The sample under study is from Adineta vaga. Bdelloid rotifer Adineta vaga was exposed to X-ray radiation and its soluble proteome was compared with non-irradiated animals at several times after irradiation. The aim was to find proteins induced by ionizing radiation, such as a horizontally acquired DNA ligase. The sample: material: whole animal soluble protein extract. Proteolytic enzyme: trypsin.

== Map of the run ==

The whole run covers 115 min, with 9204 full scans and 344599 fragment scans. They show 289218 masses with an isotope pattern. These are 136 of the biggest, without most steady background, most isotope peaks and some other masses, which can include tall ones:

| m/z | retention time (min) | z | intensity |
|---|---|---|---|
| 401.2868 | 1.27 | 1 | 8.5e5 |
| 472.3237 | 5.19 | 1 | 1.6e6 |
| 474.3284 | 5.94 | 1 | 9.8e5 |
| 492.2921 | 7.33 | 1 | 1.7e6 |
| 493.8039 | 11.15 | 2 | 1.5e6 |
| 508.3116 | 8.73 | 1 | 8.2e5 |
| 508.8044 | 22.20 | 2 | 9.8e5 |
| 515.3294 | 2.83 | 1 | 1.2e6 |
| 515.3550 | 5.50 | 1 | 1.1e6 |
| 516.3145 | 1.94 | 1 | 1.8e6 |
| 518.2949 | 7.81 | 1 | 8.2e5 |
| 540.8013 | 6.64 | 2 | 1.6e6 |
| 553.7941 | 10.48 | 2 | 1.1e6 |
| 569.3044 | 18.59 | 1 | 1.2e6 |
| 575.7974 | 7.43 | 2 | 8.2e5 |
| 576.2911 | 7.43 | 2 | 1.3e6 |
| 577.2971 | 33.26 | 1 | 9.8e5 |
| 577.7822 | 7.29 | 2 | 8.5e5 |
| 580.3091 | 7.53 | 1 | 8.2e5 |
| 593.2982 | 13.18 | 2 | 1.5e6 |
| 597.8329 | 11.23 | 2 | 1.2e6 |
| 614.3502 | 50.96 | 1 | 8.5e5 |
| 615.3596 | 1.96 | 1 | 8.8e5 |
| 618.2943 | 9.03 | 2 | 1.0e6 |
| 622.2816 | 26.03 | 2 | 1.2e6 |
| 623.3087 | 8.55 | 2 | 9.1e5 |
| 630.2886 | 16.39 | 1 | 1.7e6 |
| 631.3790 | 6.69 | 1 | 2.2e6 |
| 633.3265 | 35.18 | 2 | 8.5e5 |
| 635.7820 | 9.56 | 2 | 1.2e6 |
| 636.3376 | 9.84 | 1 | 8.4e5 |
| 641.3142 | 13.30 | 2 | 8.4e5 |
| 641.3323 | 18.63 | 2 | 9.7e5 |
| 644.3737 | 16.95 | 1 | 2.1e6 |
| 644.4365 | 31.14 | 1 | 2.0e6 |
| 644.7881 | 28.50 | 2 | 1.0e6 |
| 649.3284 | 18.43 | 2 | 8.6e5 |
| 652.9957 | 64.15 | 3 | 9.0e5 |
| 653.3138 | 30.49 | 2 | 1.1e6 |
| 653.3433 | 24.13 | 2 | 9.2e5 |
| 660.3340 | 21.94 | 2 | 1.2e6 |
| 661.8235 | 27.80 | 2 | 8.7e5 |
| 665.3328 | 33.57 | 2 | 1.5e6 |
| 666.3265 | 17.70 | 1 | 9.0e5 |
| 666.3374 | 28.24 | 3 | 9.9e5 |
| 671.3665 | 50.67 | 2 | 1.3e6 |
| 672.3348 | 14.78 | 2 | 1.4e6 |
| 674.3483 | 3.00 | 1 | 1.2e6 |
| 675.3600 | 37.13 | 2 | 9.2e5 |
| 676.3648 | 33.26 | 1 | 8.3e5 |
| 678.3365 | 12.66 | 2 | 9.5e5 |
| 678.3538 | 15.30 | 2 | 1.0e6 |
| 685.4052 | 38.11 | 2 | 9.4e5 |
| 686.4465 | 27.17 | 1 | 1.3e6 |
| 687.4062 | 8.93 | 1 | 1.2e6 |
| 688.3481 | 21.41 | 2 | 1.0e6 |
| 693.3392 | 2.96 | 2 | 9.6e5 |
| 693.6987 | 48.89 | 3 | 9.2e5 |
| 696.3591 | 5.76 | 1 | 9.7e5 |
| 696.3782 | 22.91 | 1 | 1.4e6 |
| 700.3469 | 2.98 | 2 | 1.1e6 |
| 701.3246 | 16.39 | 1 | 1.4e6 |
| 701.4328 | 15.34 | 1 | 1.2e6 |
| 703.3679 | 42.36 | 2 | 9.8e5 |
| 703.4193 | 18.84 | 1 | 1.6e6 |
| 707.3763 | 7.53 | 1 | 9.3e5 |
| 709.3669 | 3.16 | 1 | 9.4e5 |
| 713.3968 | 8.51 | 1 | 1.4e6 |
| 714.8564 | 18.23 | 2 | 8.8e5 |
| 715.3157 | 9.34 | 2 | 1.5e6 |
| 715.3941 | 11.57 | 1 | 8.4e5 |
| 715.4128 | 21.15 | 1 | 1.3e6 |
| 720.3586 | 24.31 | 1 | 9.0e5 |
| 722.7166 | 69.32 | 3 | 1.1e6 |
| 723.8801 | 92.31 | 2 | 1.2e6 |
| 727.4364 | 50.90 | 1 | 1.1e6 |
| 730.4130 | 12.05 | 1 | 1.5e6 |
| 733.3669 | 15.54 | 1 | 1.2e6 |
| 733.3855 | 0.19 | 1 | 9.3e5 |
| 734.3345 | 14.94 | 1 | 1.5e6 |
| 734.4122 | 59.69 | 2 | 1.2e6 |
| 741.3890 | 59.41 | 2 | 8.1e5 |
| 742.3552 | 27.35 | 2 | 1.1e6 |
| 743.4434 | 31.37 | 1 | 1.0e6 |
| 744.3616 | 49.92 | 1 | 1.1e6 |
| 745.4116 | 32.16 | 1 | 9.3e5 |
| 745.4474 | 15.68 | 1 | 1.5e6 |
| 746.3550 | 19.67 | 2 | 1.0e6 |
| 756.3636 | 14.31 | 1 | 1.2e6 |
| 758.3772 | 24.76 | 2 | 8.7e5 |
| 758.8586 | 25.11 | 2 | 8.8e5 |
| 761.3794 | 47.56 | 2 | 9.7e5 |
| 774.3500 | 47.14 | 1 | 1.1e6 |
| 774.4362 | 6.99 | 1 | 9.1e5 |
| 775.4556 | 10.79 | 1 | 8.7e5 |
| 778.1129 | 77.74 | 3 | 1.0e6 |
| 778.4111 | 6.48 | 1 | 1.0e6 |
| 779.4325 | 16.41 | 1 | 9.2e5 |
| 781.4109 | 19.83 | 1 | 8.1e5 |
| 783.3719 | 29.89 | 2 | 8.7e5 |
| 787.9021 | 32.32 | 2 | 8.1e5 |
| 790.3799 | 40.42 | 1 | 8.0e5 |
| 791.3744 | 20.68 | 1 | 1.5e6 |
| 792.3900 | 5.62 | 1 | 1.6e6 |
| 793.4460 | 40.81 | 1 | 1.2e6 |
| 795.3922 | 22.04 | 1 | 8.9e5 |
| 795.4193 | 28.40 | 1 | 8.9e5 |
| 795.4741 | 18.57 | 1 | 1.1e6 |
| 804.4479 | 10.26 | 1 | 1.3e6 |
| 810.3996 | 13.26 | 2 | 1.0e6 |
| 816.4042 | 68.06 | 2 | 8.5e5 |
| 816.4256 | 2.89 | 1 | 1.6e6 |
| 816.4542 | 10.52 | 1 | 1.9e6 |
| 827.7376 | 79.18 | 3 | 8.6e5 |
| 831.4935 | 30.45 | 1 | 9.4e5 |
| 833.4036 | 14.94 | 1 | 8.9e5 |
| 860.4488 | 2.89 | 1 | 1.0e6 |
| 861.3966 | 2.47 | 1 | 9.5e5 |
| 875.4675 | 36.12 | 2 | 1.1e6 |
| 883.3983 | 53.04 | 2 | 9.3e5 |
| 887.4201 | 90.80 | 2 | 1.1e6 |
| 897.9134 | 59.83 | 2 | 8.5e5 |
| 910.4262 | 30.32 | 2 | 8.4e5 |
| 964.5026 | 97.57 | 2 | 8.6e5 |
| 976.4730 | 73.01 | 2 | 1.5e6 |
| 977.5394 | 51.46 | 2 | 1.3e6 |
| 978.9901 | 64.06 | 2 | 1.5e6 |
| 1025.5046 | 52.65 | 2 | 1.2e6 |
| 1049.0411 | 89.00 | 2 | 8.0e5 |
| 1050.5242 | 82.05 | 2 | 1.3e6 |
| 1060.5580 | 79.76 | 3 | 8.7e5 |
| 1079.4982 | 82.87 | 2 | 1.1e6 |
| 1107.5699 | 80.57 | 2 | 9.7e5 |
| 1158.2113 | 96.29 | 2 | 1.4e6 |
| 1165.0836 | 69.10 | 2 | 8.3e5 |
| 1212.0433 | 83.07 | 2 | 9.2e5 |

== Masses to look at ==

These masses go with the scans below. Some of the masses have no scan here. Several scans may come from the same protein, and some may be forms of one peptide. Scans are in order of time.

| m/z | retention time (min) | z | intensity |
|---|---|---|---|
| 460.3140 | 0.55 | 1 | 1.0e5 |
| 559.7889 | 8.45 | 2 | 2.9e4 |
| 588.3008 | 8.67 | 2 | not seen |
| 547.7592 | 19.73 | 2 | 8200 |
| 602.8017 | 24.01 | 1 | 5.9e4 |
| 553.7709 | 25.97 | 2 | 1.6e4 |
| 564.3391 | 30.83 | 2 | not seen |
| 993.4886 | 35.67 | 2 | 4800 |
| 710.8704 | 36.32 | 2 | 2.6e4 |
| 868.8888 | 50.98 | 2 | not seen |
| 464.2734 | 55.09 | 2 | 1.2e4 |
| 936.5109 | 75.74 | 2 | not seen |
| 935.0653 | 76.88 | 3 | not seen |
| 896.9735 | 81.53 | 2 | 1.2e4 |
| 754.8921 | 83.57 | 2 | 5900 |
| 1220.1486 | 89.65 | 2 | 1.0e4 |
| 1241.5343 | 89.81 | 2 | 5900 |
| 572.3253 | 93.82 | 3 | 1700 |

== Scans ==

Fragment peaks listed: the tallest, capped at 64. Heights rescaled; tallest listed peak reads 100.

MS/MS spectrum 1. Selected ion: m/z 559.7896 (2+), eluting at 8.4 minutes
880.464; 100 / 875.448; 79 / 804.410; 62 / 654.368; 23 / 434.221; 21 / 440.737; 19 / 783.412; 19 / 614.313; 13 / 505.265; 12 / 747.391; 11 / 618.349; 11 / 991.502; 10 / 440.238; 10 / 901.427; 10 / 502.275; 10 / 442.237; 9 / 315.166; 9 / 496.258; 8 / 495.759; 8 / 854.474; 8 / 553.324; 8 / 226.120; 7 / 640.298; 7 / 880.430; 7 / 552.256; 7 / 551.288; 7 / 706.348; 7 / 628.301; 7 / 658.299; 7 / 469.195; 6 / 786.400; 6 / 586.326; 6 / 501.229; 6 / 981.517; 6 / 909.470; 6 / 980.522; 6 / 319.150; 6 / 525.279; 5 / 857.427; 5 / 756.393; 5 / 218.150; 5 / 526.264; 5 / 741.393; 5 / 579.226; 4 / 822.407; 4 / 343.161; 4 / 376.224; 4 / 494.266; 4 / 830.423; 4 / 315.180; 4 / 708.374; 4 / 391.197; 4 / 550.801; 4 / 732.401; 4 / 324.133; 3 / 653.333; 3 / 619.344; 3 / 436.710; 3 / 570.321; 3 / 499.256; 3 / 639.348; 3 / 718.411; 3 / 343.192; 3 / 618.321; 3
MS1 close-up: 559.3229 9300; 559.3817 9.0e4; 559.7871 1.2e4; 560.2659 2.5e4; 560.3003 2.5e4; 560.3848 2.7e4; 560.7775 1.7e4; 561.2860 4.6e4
Assigned peaks: y2 = 218.15, b3-H2O = 226.12, y3-H2O = 315.17, y4 = 434.22, b5 = 501.23, y5 = 505.27, b6 = 614.31, y6 = 618.35, b8 = 786.40, y8-H2O = 857.43, y8 = 875.45, b9 = 901.43
Potential peptides:
1) ATAEQLATDAK, secure
From: Uncharacterized protein (EDS130_LOCUS11929, A0A814CLT8, Adineta ricciae)

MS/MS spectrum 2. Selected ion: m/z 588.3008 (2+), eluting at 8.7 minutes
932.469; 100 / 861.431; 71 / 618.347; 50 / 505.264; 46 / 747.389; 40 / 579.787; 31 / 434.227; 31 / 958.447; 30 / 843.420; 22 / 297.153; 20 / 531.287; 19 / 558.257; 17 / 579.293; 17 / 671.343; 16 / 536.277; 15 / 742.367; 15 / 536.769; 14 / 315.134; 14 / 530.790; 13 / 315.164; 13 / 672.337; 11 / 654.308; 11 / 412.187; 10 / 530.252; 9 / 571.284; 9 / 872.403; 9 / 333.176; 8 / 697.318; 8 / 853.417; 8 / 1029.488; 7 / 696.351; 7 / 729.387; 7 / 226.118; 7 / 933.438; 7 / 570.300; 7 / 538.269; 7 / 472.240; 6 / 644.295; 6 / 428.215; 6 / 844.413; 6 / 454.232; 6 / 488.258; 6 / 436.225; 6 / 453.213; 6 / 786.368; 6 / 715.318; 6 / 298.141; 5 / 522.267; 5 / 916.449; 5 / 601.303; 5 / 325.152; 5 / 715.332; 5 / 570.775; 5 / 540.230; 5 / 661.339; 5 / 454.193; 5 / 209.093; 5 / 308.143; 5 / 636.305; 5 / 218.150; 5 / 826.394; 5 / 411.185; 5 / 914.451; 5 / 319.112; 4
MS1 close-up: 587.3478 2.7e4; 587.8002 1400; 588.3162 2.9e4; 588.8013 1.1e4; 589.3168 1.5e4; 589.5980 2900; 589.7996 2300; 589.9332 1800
Compared with scan 1, the neutral mass is about 57.02 Da heavier. The peaks in common include scan 1's y2, y4, y5 and y6. Shifted by that mass: scan 1's b5 to 558.26, b6 to 671.34, b8 to 843.42, b9 to 958.45, y8 to 932.47.
Assigned peaks: y2 = 218.15, b3-H2O = 226.12, y3-H2O = 315.16, y3 = 333.18, b4-H2O = 412.19, int(E[Carbamidomethyl]QL) = 428.22, y4 = 434.23, y5 = 505.26, b5 = 558.26, parent-H2O++ = 579.29, parent-NH3++ = 579.79, y6 = 618.35, b6-NH3 = 654.31, b6 = 671.34, y7-NH3 = 729.39, b7 = 742.37, b8-NH3 = 826.39, b8 = 843.42, y8-H2O = 914.45, y8 = 932.47, b9 = 958.45, b10 = 1029.49
Potential peptides:
1) ATAE[Carbamidomethyl]QLATDAK, favoured
From: Uncharacterized protein (EDS130_LOCUS11929, A0A814CLT8, Adineta ricciae), if the peptide is right

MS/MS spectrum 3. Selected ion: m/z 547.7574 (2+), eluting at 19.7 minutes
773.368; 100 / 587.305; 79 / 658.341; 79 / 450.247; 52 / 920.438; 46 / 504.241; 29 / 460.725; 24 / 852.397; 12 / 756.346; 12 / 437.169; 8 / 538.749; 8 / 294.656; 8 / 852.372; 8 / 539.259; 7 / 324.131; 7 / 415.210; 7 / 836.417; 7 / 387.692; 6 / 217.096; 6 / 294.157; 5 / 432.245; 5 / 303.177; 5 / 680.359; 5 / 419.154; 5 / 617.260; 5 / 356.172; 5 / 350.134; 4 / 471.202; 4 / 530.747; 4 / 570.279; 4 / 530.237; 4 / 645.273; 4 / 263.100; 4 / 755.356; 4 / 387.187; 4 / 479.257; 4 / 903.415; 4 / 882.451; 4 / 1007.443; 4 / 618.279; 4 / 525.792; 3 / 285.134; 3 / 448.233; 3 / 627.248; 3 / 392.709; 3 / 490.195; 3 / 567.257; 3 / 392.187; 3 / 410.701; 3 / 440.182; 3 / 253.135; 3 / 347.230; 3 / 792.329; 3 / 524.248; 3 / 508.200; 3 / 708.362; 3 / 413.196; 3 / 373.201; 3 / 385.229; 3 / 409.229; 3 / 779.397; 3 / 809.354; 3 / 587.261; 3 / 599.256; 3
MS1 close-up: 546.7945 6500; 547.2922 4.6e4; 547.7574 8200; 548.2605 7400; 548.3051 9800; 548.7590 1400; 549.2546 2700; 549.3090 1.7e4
Assigned peaks: int(HF) = 285.13, y4++ = 294.16, y2 = 303.18, int(DAH) = 324.13, int(SFD) = 350.13, int(AHF) = 356.17, y6++ = 387.19, int(HFQ) = 413.20, b4-H2O = 419.15, b4 = 437.17, y3 = 450.25, y7++ = 460.73, int(FDAH) = 471.20, b5-H2O = 490.20, y8++ = 504.24, b5 = 508.20, parent-H2O++ = 538.75, y4-NH3 = 570.28, y4 = 587.31, b6-H2O = 627.25, b6 = 645.27, y5 = 658.34, y6-H2O = 755.36, y6-NH3 = 756.35, y6 = 773.37, b7 = 792.33, y7-NH3 = 903.42, y7 = 920.44
Potential peptides:
1) SSFDAHFQR, secure
From: G-protein coupled receptors family 3 profile domain-containing protein (EDS130_LOCUS14637, A0A814GGP8, Adineta ricciae)

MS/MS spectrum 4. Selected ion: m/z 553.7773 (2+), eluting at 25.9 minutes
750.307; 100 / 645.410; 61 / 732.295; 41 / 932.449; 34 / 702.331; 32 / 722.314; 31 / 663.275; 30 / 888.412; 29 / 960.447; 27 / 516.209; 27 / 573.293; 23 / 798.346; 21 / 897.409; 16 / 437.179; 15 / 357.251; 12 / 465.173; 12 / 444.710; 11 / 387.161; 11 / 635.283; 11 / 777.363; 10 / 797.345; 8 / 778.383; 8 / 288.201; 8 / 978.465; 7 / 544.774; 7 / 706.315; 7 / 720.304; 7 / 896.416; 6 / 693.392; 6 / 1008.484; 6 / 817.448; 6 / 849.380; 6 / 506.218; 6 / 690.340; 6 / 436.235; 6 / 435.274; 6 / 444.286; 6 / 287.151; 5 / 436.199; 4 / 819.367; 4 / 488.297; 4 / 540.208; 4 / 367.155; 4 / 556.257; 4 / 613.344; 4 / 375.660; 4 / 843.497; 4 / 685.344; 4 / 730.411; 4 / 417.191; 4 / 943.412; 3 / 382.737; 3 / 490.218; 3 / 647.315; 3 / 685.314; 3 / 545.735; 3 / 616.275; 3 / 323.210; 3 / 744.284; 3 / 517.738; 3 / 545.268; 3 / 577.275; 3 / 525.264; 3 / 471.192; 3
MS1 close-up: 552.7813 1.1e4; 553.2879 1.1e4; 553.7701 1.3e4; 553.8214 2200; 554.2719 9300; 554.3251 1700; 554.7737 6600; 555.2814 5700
Assigned peaks: y3 = 357.25, b6++ = 375.66, b3 = 387.16, y4 = 444.29, b4 = 516.21, parent-H2O++ = 544.77, parent-NH3++ = 545.27, a5 = 635.28, b5 = 663.28, a6 = 722.31, b6-H2O = 732.30, b6 = 750.31, y8-H2O = 932.45, b8-NH3 = 943.41, b8 = 960.45
Potential peptides:
1) RDDEFSPLK, favoured
From: a variant or close relative of UDP-N-acetylglucosamine diphosphorylase (IZO911_LOCUS42007, A0A815P6A9, Adineta steineri), if the peptide is right

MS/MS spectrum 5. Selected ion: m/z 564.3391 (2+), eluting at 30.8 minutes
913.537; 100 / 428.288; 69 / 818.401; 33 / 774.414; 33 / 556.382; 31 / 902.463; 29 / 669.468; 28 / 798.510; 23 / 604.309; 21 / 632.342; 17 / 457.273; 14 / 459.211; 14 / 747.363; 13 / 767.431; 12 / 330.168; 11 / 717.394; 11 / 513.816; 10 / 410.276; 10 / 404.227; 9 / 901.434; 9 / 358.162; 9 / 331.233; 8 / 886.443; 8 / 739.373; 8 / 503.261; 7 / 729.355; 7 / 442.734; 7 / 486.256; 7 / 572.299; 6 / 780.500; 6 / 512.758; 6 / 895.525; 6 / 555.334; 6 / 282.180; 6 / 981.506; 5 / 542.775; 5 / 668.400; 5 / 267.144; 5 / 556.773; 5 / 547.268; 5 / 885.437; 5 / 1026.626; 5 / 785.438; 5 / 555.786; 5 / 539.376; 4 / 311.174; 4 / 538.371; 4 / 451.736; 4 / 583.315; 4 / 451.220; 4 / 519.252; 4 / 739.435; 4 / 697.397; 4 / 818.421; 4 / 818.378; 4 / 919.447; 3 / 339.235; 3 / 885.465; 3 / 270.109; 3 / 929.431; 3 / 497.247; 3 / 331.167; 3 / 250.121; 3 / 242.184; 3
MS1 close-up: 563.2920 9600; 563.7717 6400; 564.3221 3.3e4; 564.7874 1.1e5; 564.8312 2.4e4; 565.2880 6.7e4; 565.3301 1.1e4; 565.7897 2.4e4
Assigned peaks: -
Potential peptides: unidentified

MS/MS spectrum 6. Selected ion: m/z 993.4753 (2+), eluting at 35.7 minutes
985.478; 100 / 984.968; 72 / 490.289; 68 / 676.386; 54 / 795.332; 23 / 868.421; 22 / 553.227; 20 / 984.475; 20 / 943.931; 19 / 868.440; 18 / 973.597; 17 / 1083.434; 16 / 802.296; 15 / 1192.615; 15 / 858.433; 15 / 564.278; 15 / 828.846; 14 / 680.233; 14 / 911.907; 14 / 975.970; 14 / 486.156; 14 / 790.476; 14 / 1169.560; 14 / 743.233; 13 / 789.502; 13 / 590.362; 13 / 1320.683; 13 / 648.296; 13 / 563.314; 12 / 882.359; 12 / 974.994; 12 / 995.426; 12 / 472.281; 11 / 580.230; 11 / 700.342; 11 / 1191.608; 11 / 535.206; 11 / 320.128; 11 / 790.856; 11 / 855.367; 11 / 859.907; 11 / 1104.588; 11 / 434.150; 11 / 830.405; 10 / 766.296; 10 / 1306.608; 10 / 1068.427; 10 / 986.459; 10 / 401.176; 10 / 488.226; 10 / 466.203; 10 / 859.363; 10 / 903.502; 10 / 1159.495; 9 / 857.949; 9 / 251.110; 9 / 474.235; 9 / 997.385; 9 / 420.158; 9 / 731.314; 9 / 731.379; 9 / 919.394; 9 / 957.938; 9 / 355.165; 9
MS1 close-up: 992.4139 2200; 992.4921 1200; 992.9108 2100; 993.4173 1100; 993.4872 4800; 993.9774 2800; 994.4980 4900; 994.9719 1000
Assigned peaks: b3-H2O = 320.13, y4-H2O = 472.28, y4 = 490.29, b5-H2O = 535.21, b5 = 553.23, y6 = 676.39, b7 = 795.33, y16-NH3++ = 859.91, y16++ = 868.42, b8 = 882.36, y8 = 903.50, parent-H2O++ = 984.48, parent-NH3++ = 984.97, parent-NH3++ isotope = 985.48, b10 = 1083.43, y10 = 1104.59, y11 = 1191.61, y11 isotope = 1192.62
Potential peptides:
1) SYSQSNQSNSNLSVTELK, probable
From: Uncharacterized protein (EDS130_LOCUS8143, A0A813XGW2, Adineta ricciae)

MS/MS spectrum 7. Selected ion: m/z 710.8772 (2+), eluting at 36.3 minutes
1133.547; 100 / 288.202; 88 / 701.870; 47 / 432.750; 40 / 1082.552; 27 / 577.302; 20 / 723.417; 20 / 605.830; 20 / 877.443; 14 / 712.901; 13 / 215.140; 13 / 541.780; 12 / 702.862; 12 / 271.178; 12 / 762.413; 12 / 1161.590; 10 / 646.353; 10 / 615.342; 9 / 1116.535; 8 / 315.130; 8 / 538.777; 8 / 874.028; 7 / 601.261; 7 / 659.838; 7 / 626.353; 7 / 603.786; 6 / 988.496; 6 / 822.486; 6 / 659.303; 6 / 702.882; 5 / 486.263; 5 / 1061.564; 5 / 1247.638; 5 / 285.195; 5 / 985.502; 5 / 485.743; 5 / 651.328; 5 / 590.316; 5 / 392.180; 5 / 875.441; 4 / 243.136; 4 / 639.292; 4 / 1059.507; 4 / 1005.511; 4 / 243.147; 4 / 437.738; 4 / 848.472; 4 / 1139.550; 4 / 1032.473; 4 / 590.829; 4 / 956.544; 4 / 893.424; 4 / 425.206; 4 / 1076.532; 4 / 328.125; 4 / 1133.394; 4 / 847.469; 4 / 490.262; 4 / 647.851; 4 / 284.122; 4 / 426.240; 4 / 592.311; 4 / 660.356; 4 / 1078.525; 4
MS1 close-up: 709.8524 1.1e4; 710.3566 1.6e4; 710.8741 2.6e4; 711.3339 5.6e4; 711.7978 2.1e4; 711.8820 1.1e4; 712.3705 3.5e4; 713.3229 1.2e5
Assigned peaks: -
Potential peptides: not identified

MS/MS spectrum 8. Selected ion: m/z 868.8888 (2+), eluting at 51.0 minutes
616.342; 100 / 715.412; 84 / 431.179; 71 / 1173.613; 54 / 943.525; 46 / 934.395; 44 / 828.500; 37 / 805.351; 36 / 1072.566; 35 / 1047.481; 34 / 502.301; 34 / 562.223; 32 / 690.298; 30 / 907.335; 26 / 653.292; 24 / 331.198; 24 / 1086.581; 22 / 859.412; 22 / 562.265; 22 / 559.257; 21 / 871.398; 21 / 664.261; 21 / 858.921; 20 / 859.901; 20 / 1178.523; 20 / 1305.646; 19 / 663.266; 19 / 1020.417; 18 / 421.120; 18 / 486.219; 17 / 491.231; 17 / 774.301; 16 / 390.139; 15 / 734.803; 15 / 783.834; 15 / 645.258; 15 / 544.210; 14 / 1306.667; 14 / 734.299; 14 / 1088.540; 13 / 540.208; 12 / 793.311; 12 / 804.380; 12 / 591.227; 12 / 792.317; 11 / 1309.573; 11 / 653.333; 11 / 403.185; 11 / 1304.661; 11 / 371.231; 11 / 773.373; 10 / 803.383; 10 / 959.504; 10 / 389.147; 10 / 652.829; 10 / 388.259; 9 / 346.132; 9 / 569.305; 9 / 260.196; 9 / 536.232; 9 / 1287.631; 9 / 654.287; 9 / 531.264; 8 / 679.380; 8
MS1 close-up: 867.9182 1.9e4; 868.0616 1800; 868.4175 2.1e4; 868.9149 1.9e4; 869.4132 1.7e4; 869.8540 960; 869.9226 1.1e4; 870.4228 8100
Assigned peaks: int(VC[Carbamidomethyl]E) = 389.15, y7++ = 403.19, int(C[Carbamidomethyl]EM) = 421.12, int(LENE) = 486.22, y4 = 491.23, a5 = 531.26, b5 = 559.26, y5 = 562.27, y11++ = 654.29, b6 = 690.30, y12++ = 734.30, y12++ isotope = 734.80, y13++ = 783.83, b7 = 803.38, y7 = 805.35, y8 = 934.40, y9 = 1047.48, y10 = 1178.52
Potential peptides:
1) VAVC[Carbamidomethyl]EMLENEASC[Carbamidomethyl]PK, secure
From: Ubiquitin-conjugating enzyme E2 Z (EDS130_LOCUS25453, A0A814B965, Adineta ricciae)

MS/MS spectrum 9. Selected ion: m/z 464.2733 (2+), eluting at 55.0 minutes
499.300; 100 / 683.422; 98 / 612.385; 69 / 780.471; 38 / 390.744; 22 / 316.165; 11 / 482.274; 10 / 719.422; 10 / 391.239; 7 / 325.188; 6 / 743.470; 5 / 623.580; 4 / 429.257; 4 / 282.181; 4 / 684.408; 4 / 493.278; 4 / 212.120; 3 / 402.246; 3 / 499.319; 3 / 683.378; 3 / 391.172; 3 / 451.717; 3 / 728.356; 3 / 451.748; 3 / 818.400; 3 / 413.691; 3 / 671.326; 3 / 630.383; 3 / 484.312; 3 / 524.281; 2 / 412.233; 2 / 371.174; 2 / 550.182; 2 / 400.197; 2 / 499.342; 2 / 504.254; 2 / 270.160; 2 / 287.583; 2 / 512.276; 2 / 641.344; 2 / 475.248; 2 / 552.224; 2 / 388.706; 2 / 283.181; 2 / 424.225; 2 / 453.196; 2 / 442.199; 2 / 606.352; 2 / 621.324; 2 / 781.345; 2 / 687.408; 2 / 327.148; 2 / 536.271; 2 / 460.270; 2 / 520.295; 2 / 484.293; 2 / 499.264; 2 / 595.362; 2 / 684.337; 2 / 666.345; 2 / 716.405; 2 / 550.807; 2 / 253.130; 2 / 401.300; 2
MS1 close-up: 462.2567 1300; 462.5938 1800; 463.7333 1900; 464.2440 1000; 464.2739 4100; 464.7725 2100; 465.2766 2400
Assigned peaks: int(PAL) = 282.18, b3 = 316.17, int(LPN) = 325.19, y7++ = 390.74, y3 = 402.25, b4 = 429.26, y4-NH3 = 482.27, int(PALPN) = 493.28, y4 = 499.30, y5-NH3 = 595.36, y5 = 612.39, y6 = 683.42, y7 = 780.47
Potential peptides:
1) FPALPNLR, probable
From: Uncharacterized protein (EDS130_LOCUS29190, A0A815LL97, Adineta ricciae)

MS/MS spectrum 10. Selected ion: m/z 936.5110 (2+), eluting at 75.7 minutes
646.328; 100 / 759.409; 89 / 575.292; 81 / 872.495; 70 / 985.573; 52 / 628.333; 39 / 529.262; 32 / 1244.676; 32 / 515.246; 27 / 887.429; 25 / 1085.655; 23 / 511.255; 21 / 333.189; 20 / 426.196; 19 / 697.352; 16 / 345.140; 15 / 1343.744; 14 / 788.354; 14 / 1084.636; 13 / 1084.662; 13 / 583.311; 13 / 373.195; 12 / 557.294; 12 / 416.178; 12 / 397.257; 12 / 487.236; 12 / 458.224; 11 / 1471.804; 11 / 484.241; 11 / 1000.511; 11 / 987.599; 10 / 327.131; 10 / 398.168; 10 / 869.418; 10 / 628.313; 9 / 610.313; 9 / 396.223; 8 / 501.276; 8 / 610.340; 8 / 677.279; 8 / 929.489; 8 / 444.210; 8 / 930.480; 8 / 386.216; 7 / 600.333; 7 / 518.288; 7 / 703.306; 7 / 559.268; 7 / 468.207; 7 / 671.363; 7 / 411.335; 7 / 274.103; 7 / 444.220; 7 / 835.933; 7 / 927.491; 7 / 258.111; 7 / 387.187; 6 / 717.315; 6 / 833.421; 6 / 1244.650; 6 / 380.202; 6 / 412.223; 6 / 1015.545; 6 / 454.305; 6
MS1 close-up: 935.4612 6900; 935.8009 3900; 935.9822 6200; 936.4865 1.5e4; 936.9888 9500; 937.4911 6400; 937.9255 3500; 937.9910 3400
Assigned peaks: int(SEG) = 274.10, y3 = 333.19, int(SEGA) = 345.14, int(ISEG) = 387.19, y4-NH3 = 444.22, b5 = 458.22, b6-H2O = 511.26, b6 = 529.26, y6 = 575.29, a7 = 600.33, b7-H2O = 610.31, y7-H2O = 628.31, b7 = 628.33, y7 = 646.33, y8 = 759.41, b8 = 788.35, y17-NH3++ = 835.93, b9-H2O = 869.42, y9 = 872.50, b9 = 887.43, parent-H2O++ = 927.49, y10 = 985.57, b10 = 1000.51, y11 = 1084.64, y12 = 1244.68, y13 = 1343.74, y15 = 1471.80
Potential peptides:
1) AISEGAVC[Carbamidomethyl]VLLLAGGQGTR, probable

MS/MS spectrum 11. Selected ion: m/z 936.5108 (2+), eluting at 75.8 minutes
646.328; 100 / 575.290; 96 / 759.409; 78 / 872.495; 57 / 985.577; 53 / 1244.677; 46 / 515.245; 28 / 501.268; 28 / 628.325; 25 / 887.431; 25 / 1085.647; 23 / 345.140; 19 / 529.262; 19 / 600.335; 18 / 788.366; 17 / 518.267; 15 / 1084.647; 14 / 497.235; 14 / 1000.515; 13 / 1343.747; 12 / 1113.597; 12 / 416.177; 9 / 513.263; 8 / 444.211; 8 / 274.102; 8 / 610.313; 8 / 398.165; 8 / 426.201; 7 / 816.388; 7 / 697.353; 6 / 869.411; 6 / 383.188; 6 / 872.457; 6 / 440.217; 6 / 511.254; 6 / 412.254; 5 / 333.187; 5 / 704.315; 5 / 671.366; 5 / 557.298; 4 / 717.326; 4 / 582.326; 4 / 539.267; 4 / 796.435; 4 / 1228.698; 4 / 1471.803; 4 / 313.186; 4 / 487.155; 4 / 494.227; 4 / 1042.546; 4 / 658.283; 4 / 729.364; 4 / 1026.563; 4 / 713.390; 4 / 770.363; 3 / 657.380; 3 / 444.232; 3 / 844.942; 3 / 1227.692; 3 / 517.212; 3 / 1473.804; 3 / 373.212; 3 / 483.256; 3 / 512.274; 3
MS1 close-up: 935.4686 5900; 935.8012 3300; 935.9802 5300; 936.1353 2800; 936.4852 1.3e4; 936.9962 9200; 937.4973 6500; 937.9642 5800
The same precursor as scan 10 and at about the same time. The peaks in common include that scan's y7, y8, y9, y10, y11, y12, y13 and y15.
Assigned peaks: int(SEG) = 274.10, y3 = 333.19, int(SEGA) = 345.14, b4-H2O = 383.19, b5-H2O = 440.22, a6 = 501.27, b6-H2O = 511.25, y5 = 518.27, b6 = 529.26, y6 = 575.29, a7 = 600.34, b7-H2O = 610.31, b7 = 628.33, y7 = 646.33, y8 = 759.41, b8 = 788.37, b9-H2O = 869.41, y9 = 872.50, b9 = 887.43, y10 = 985.58, b10 = 1000.52, y11 = 1084.65, b11 = 1113.60, y12 = 1244.68, y13 = 1343.75, y15 = 1471.80
Potential peptides:
1) AISEGAVC[Carbamidomethyl]VLLLAGGQGTR, probable

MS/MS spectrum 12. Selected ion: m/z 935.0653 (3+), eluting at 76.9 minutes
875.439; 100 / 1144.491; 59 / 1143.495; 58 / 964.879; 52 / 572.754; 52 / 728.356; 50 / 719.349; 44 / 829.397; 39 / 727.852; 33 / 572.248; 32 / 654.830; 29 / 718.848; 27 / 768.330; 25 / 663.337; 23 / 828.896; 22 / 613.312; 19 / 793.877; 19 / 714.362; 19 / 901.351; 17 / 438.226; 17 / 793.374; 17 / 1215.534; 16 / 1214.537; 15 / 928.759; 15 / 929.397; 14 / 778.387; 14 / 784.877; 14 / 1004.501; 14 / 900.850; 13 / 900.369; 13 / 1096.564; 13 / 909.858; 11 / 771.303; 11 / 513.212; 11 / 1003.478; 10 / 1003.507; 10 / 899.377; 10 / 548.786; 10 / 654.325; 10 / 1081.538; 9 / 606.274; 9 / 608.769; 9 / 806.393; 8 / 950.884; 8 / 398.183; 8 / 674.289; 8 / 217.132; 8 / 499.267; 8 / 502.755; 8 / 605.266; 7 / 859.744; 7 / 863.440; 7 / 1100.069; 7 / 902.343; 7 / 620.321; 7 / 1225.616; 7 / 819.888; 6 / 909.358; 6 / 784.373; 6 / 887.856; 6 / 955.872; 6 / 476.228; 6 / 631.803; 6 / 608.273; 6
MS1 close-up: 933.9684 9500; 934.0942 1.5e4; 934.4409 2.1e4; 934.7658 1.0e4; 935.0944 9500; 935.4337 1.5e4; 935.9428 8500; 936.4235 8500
Assigned peaks: b3 = 398.18, y8++ = 438.23, b4 = 513.21, y5 = 620.32, y11++ = 631.80, b12++ = 771.30, y7 = 778.39, y8 = 875.44, b14++ = 900.85, b14++ isotope = 901.35, parent-NH3+++ = 929.40, b15-H2O++ = 955.87, b15++ = 964.88, y9 = 1003.51
Potential peptides:
1) NPWDPFHC[Carbamidomethyl]ADWDMQQPSATC[Carbamidomethyl]IAR, favoured
2) NPWDPFHC[Carbamidomethyl]ADWDMQQPSATC[Carbamidomethyl]LAR, outside chance
These differ only by I and L, which have the same mass.
From: Ubiquitin-conjugating enzyme E2 Z (EDS130_LOCUS25453, A0A814B965, Adineta ricciae)

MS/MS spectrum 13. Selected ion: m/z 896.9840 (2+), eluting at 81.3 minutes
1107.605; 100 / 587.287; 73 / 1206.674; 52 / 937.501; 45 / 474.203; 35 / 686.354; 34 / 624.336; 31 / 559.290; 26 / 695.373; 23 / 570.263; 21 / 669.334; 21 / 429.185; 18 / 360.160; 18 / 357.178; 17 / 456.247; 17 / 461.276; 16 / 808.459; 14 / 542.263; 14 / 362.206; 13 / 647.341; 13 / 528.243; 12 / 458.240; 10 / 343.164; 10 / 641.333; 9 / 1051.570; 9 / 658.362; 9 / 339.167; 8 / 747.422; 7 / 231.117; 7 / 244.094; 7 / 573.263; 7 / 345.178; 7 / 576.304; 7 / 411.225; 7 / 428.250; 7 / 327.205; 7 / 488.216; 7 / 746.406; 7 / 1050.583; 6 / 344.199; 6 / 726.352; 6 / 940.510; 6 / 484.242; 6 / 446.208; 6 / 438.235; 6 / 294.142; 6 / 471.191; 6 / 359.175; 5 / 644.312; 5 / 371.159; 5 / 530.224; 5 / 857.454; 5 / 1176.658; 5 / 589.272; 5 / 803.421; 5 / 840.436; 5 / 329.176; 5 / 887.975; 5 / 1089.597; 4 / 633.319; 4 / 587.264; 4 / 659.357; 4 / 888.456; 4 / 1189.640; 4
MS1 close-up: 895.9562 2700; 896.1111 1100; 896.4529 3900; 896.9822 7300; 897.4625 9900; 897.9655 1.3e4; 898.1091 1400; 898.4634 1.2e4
Assigned peaks: b2 = 231.12, int(EN) = 244.09, int(NLV) = 327.21, int(ENL-H2O) = 339.17, int(VEN) = 343.16, y3-NH3 = 345.18, int(ENL) = 357.18, b3 = 360.16, y3 = 362.21, a4 = 446.21, int(VENL) = 456.25, y4 = 461.28, b4 = 474.20, a5 = 559.29, b5-NH3 = 570.26, b5 = 587.29, y5 = 624.34, a6 = 658.36, b6-NH3 = 669.33, b6 = 686.35, y6 = 695.37, b7-NH3 = 726.35, y7 = 808.46, parent-H2O++ = 887.98, y8 = 937.50, y9 = 1050.58, y10-H2O = 1089.60, y10 = 1107.61, y11-NH3 = 1189.64, y11 = 1206.67
Potential peptides:
1) MVENLVGIELAYVNTK, favoured

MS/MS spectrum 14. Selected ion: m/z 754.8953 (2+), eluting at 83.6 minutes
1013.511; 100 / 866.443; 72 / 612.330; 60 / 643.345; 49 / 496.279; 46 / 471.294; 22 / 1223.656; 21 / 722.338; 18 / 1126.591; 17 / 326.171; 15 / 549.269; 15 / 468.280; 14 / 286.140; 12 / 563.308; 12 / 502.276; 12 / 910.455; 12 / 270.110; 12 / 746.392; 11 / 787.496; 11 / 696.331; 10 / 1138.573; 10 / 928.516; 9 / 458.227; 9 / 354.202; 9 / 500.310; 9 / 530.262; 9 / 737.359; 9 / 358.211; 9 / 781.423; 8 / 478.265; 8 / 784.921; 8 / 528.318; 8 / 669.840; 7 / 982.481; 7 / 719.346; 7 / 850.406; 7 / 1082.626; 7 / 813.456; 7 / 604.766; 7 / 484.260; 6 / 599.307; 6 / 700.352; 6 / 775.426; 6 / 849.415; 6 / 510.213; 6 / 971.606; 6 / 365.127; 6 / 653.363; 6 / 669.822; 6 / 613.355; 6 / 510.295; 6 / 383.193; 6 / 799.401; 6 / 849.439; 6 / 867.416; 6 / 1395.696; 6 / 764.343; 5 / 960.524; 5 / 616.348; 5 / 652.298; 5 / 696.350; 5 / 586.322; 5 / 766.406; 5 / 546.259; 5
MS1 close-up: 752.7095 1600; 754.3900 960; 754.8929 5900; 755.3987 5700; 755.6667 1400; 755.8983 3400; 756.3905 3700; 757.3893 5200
Assigned peaks: int(GDP) = 270.11, b3 = 286.14, int(DPI) = 326.17, int(PIF) = 358.21, int(GFC[Carbamidomethyl]) = 365.13, b4 = 383.19, a5 = 468.28, int(PIFI) = 471.29, b5-H2O = 478.27, b5 = 496.28, int(PIFIG) = 528.32, y4 = 549.27, y10++ = 612.33, b6 = 643.35, y11++ = 669.84, y5 = 696.33, parent-NH3++ = 746.39, b8 = 813.46, y7-NH3 = 849.42, y7 = 866.44, b9 = 960.52, y8 = 1013.51, y9 = 1126.59, y10 = 1223.66, y12 = 1395.70
Potential peptides:
1) LGDPIFIGFC[Carbamidomethyl]IEK, secure
From: UDP-N-acetylglucosamine diphosphorylase (IZO911_LOCUS42007, A0A815P6A9, Adineta steineri)

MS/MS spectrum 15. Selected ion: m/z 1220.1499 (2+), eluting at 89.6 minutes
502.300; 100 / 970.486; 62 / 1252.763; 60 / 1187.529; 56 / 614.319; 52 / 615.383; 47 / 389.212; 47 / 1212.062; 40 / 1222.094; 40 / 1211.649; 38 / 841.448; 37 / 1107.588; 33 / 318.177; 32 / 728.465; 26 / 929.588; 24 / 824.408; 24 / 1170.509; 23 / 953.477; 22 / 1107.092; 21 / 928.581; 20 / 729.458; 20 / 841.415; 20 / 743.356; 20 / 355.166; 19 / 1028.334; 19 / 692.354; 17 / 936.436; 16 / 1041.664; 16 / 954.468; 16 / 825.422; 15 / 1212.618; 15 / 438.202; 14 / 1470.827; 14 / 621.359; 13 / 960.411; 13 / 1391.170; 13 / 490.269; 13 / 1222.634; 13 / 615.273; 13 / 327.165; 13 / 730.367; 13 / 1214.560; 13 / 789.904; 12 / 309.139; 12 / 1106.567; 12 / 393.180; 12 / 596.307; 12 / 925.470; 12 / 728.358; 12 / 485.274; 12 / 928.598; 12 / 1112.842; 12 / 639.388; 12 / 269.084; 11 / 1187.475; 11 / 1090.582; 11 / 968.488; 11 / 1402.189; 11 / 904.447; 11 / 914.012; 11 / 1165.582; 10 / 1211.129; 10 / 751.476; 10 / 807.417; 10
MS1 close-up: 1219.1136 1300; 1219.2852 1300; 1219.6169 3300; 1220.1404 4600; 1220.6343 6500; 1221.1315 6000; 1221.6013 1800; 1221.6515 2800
Assigned peaks: y3 = 318.18, b4-NH3 = 355.17, y4 = 389.21, b5 = 485.27, y5 = 502.30, b6-H2O = 596.31, b6 = 614.32, y6 = 615.38, b7 = 728.36, y7 = 728.47, b8-NH3 = 824.41, b8 = 841.45, y9 = 928.58, y9 isotope = 929.59, b9 = 970.49, y10 = 1041.66, y21++ = 1106.57, b11-NH3 = 1170.51, b11 = 1187.53, parent-H2O++ = 1211.13, parent-NH3++ = 1211.65, y12 = 1252.76
Potential peptides:
1) LNSGLENLEGC[Carbamidomethyl]PNLSLLILAGNK, secure
From: Uncharacterized protein (EDS130_LOCUS29190, A0A815LL97, Adineta ricciae)

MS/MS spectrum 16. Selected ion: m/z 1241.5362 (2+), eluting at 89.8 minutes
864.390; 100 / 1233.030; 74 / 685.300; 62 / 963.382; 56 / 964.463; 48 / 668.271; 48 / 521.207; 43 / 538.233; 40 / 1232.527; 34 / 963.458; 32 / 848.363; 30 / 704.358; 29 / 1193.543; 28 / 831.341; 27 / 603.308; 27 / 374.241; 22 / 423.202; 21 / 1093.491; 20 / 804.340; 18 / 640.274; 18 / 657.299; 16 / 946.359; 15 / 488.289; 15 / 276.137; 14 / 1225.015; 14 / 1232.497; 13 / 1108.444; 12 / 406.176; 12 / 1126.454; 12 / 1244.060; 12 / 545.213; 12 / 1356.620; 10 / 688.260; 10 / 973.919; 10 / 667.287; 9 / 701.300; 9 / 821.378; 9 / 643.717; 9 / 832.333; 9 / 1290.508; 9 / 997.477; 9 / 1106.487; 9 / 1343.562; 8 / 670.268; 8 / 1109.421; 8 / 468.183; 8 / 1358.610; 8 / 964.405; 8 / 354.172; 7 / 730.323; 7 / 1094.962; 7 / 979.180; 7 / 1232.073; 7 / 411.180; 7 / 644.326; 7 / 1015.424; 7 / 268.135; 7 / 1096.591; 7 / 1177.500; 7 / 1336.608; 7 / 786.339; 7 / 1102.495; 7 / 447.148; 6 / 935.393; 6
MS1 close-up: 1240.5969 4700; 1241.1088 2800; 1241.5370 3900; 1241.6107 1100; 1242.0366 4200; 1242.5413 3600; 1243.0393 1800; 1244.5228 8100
Assigned peaks: b2 = 276.14, b3-NH3 = 406.18, b3 = 423.20, b4-NH3 = 521.21, b4 = 538.23, b5-H2O = 667.29, b5-NH3 = 668.27, b5 = 685.30, y6 = 704.36, b6-NH3 = 831.34, b6 = 848.36, y7 = 864.39, a7 = 935.39, b7-NH3 = 946.36, b7 = 963.38, y8 = 963.46, y15-NH3++ = 964.41, y17-H2O++ = 1094.96, b8-H2O = 1108.44, b8-NH3 = 1109.42, b8 = 1126.45, y18++ = 1177.50, y10 = 1193.54, parent-H2O++ = 1232.53, parent-NH3++ = 1233.03, y11 = 1356.62
Potential peptides:
1) QFFDFYDYYTEVC[Carbamidomethyl]IENSNK, secure
From: a variant or close relative of Ubiquitin-conjugating enzyme E2 Z (EDS130_LOCUS25453, A0A814B965, Adineta ricciae)

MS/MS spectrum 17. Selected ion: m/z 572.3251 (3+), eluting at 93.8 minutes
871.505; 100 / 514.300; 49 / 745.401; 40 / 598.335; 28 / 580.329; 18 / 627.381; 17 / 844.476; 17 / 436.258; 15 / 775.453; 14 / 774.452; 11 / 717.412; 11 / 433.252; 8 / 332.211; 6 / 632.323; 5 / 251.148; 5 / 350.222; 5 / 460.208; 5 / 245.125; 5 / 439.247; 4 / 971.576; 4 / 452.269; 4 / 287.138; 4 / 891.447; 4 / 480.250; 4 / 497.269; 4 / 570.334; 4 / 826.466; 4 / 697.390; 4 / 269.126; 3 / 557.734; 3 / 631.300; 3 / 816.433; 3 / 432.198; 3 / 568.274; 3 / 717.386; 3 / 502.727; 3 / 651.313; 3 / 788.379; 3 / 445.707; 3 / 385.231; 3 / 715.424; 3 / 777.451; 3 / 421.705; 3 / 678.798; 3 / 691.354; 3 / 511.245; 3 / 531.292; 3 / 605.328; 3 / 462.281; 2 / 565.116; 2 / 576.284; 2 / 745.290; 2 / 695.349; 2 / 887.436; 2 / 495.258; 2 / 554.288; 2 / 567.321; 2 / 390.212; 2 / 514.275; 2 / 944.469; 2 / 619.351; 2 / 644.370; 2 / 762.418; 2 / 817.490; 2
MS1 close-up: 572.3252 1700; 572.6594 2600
Assigned peaks: b2 = 251.15, y2-NH3 = 287.14, b3-H2O = 332.21, b3 = 350.22, b4-H2O = 433.25, y7++ = 436.26, int(VTFF) = 495.26, y4-NH3 = 497.27, y4 = 514.30, b5-H2O = 580.33, b5 = 598.34, y5 = 627.38, int(PFLPLE) = 697.39, a6 = 717.41, b6 = 745.40, y6 = 774.45, b7-H2O = 826.47, b7 = 844.48, y7 = 871.51
Potential peptides:
1) HLVTFFVPFLPLER, secure
From: a variant or close relative of AAA+ ATPase domain-containing protein (XAT740_LOCUS39462, A0A815SX55, Adineta ricciae)

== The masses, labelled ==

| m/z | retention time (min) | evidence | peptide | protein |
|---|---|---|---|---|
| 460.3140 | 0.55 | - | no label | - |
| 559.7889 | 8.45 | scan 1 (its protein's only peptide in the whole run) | ATAEQLATDAK | Uncharacterized protein (A0A814CLT8) (rests on one peptide) |
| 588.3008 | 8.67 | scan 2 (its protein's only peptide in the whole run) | ATAE[Carbamidomethyl]QLATDAK (uncertain) | Uncharacterized protein (A0A814CLT8), if the peptide is right (rests on one peptide) |
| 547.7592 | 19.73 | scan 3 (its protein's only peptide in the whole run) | SSFDAHFQR | G-protein coupled receptors family 3 profile domain-containing protein (A0A814GGP8) (rests on one peptide) |
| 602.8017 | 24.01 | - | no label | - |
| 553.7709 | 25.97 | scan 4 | RDDEFSPLK (uncertain) | a variant or close relative of UDP-N-acetylglucosamine diphosphorylase (A0A815P6A9), if the peptide is right |
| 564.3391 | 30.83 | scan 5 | no label | - |
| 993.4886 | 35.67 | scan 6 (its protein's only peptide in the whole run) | SYSQSNQSNSNLSVTELK | Uncharacterized protein (A0A813XGW2) (rests on one peptide) |
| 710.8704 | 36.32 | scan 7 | no label | - |
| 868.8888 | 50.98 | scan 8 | VAVC[Carbamidomethyl]EMLENEASC[Carbamidomethyl]PK | Ubiquitin-conjugating enzyme E2 Z (A0A814B965) |
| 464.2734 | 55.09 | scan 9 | FPALPNLR | Uncharacterized protein (A0A815LL97) |
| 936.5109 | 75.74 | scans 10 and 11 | AISEGAVC[Carbamidomethyl]VLLLAGGQGTR | - |
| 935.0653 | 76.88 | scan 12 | NPWDPFHC[Carbamidomethyl]ADWDMQQPSATC[Carbamidomethyl]IAR (I or L uncertain) | Ubiquitin-conjugating enzyme E2 Z (A0A814B965) |
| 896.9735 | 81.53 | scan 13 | MVENLVGIELAYVNTK (uncertain) | - |
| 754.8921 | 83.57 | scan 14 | LGDPIFIGFC[Carbamidomethyl]IEK | UDP-N-acetylglucosamine diphosphorylase (A0A815P6A9) |
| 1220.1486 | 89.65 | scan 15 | LNSGLENLEGC[Carbamidomethyl]PNLSLLILAGNK | Uncharacterized protein (A0A815LL97) |
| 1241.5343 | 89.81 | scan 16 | QFFDFYDYYTEVC[Carbamidomethyl]IENSNK | a variant or close relative of Ubiquitin-conjugating enzyme E2 Z (A0A814B965) |
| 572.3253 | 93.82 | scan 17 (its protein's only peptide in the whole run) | HLVTFFVPFLPLER | a variant or close relative of AAA+ ATPase domain-containing protein (A0A815SX55) (rests on one peptide) |

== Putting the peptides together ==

- Scans 8, 12 and 16: 3 peptides of Ubiquitin-conjugating enzyme E2 Z (EDS130_LOCUS25453, A0A814B965, Adineta ricciae) or of its close relatives.
- Scans 9 and 15: 2 peptides of Uncharacterized protein (EDS130_LOCUS29190, A0A815LL97, Adineta ricciae). These scans cover residues 75-82 and 91-113 of its 274 residues.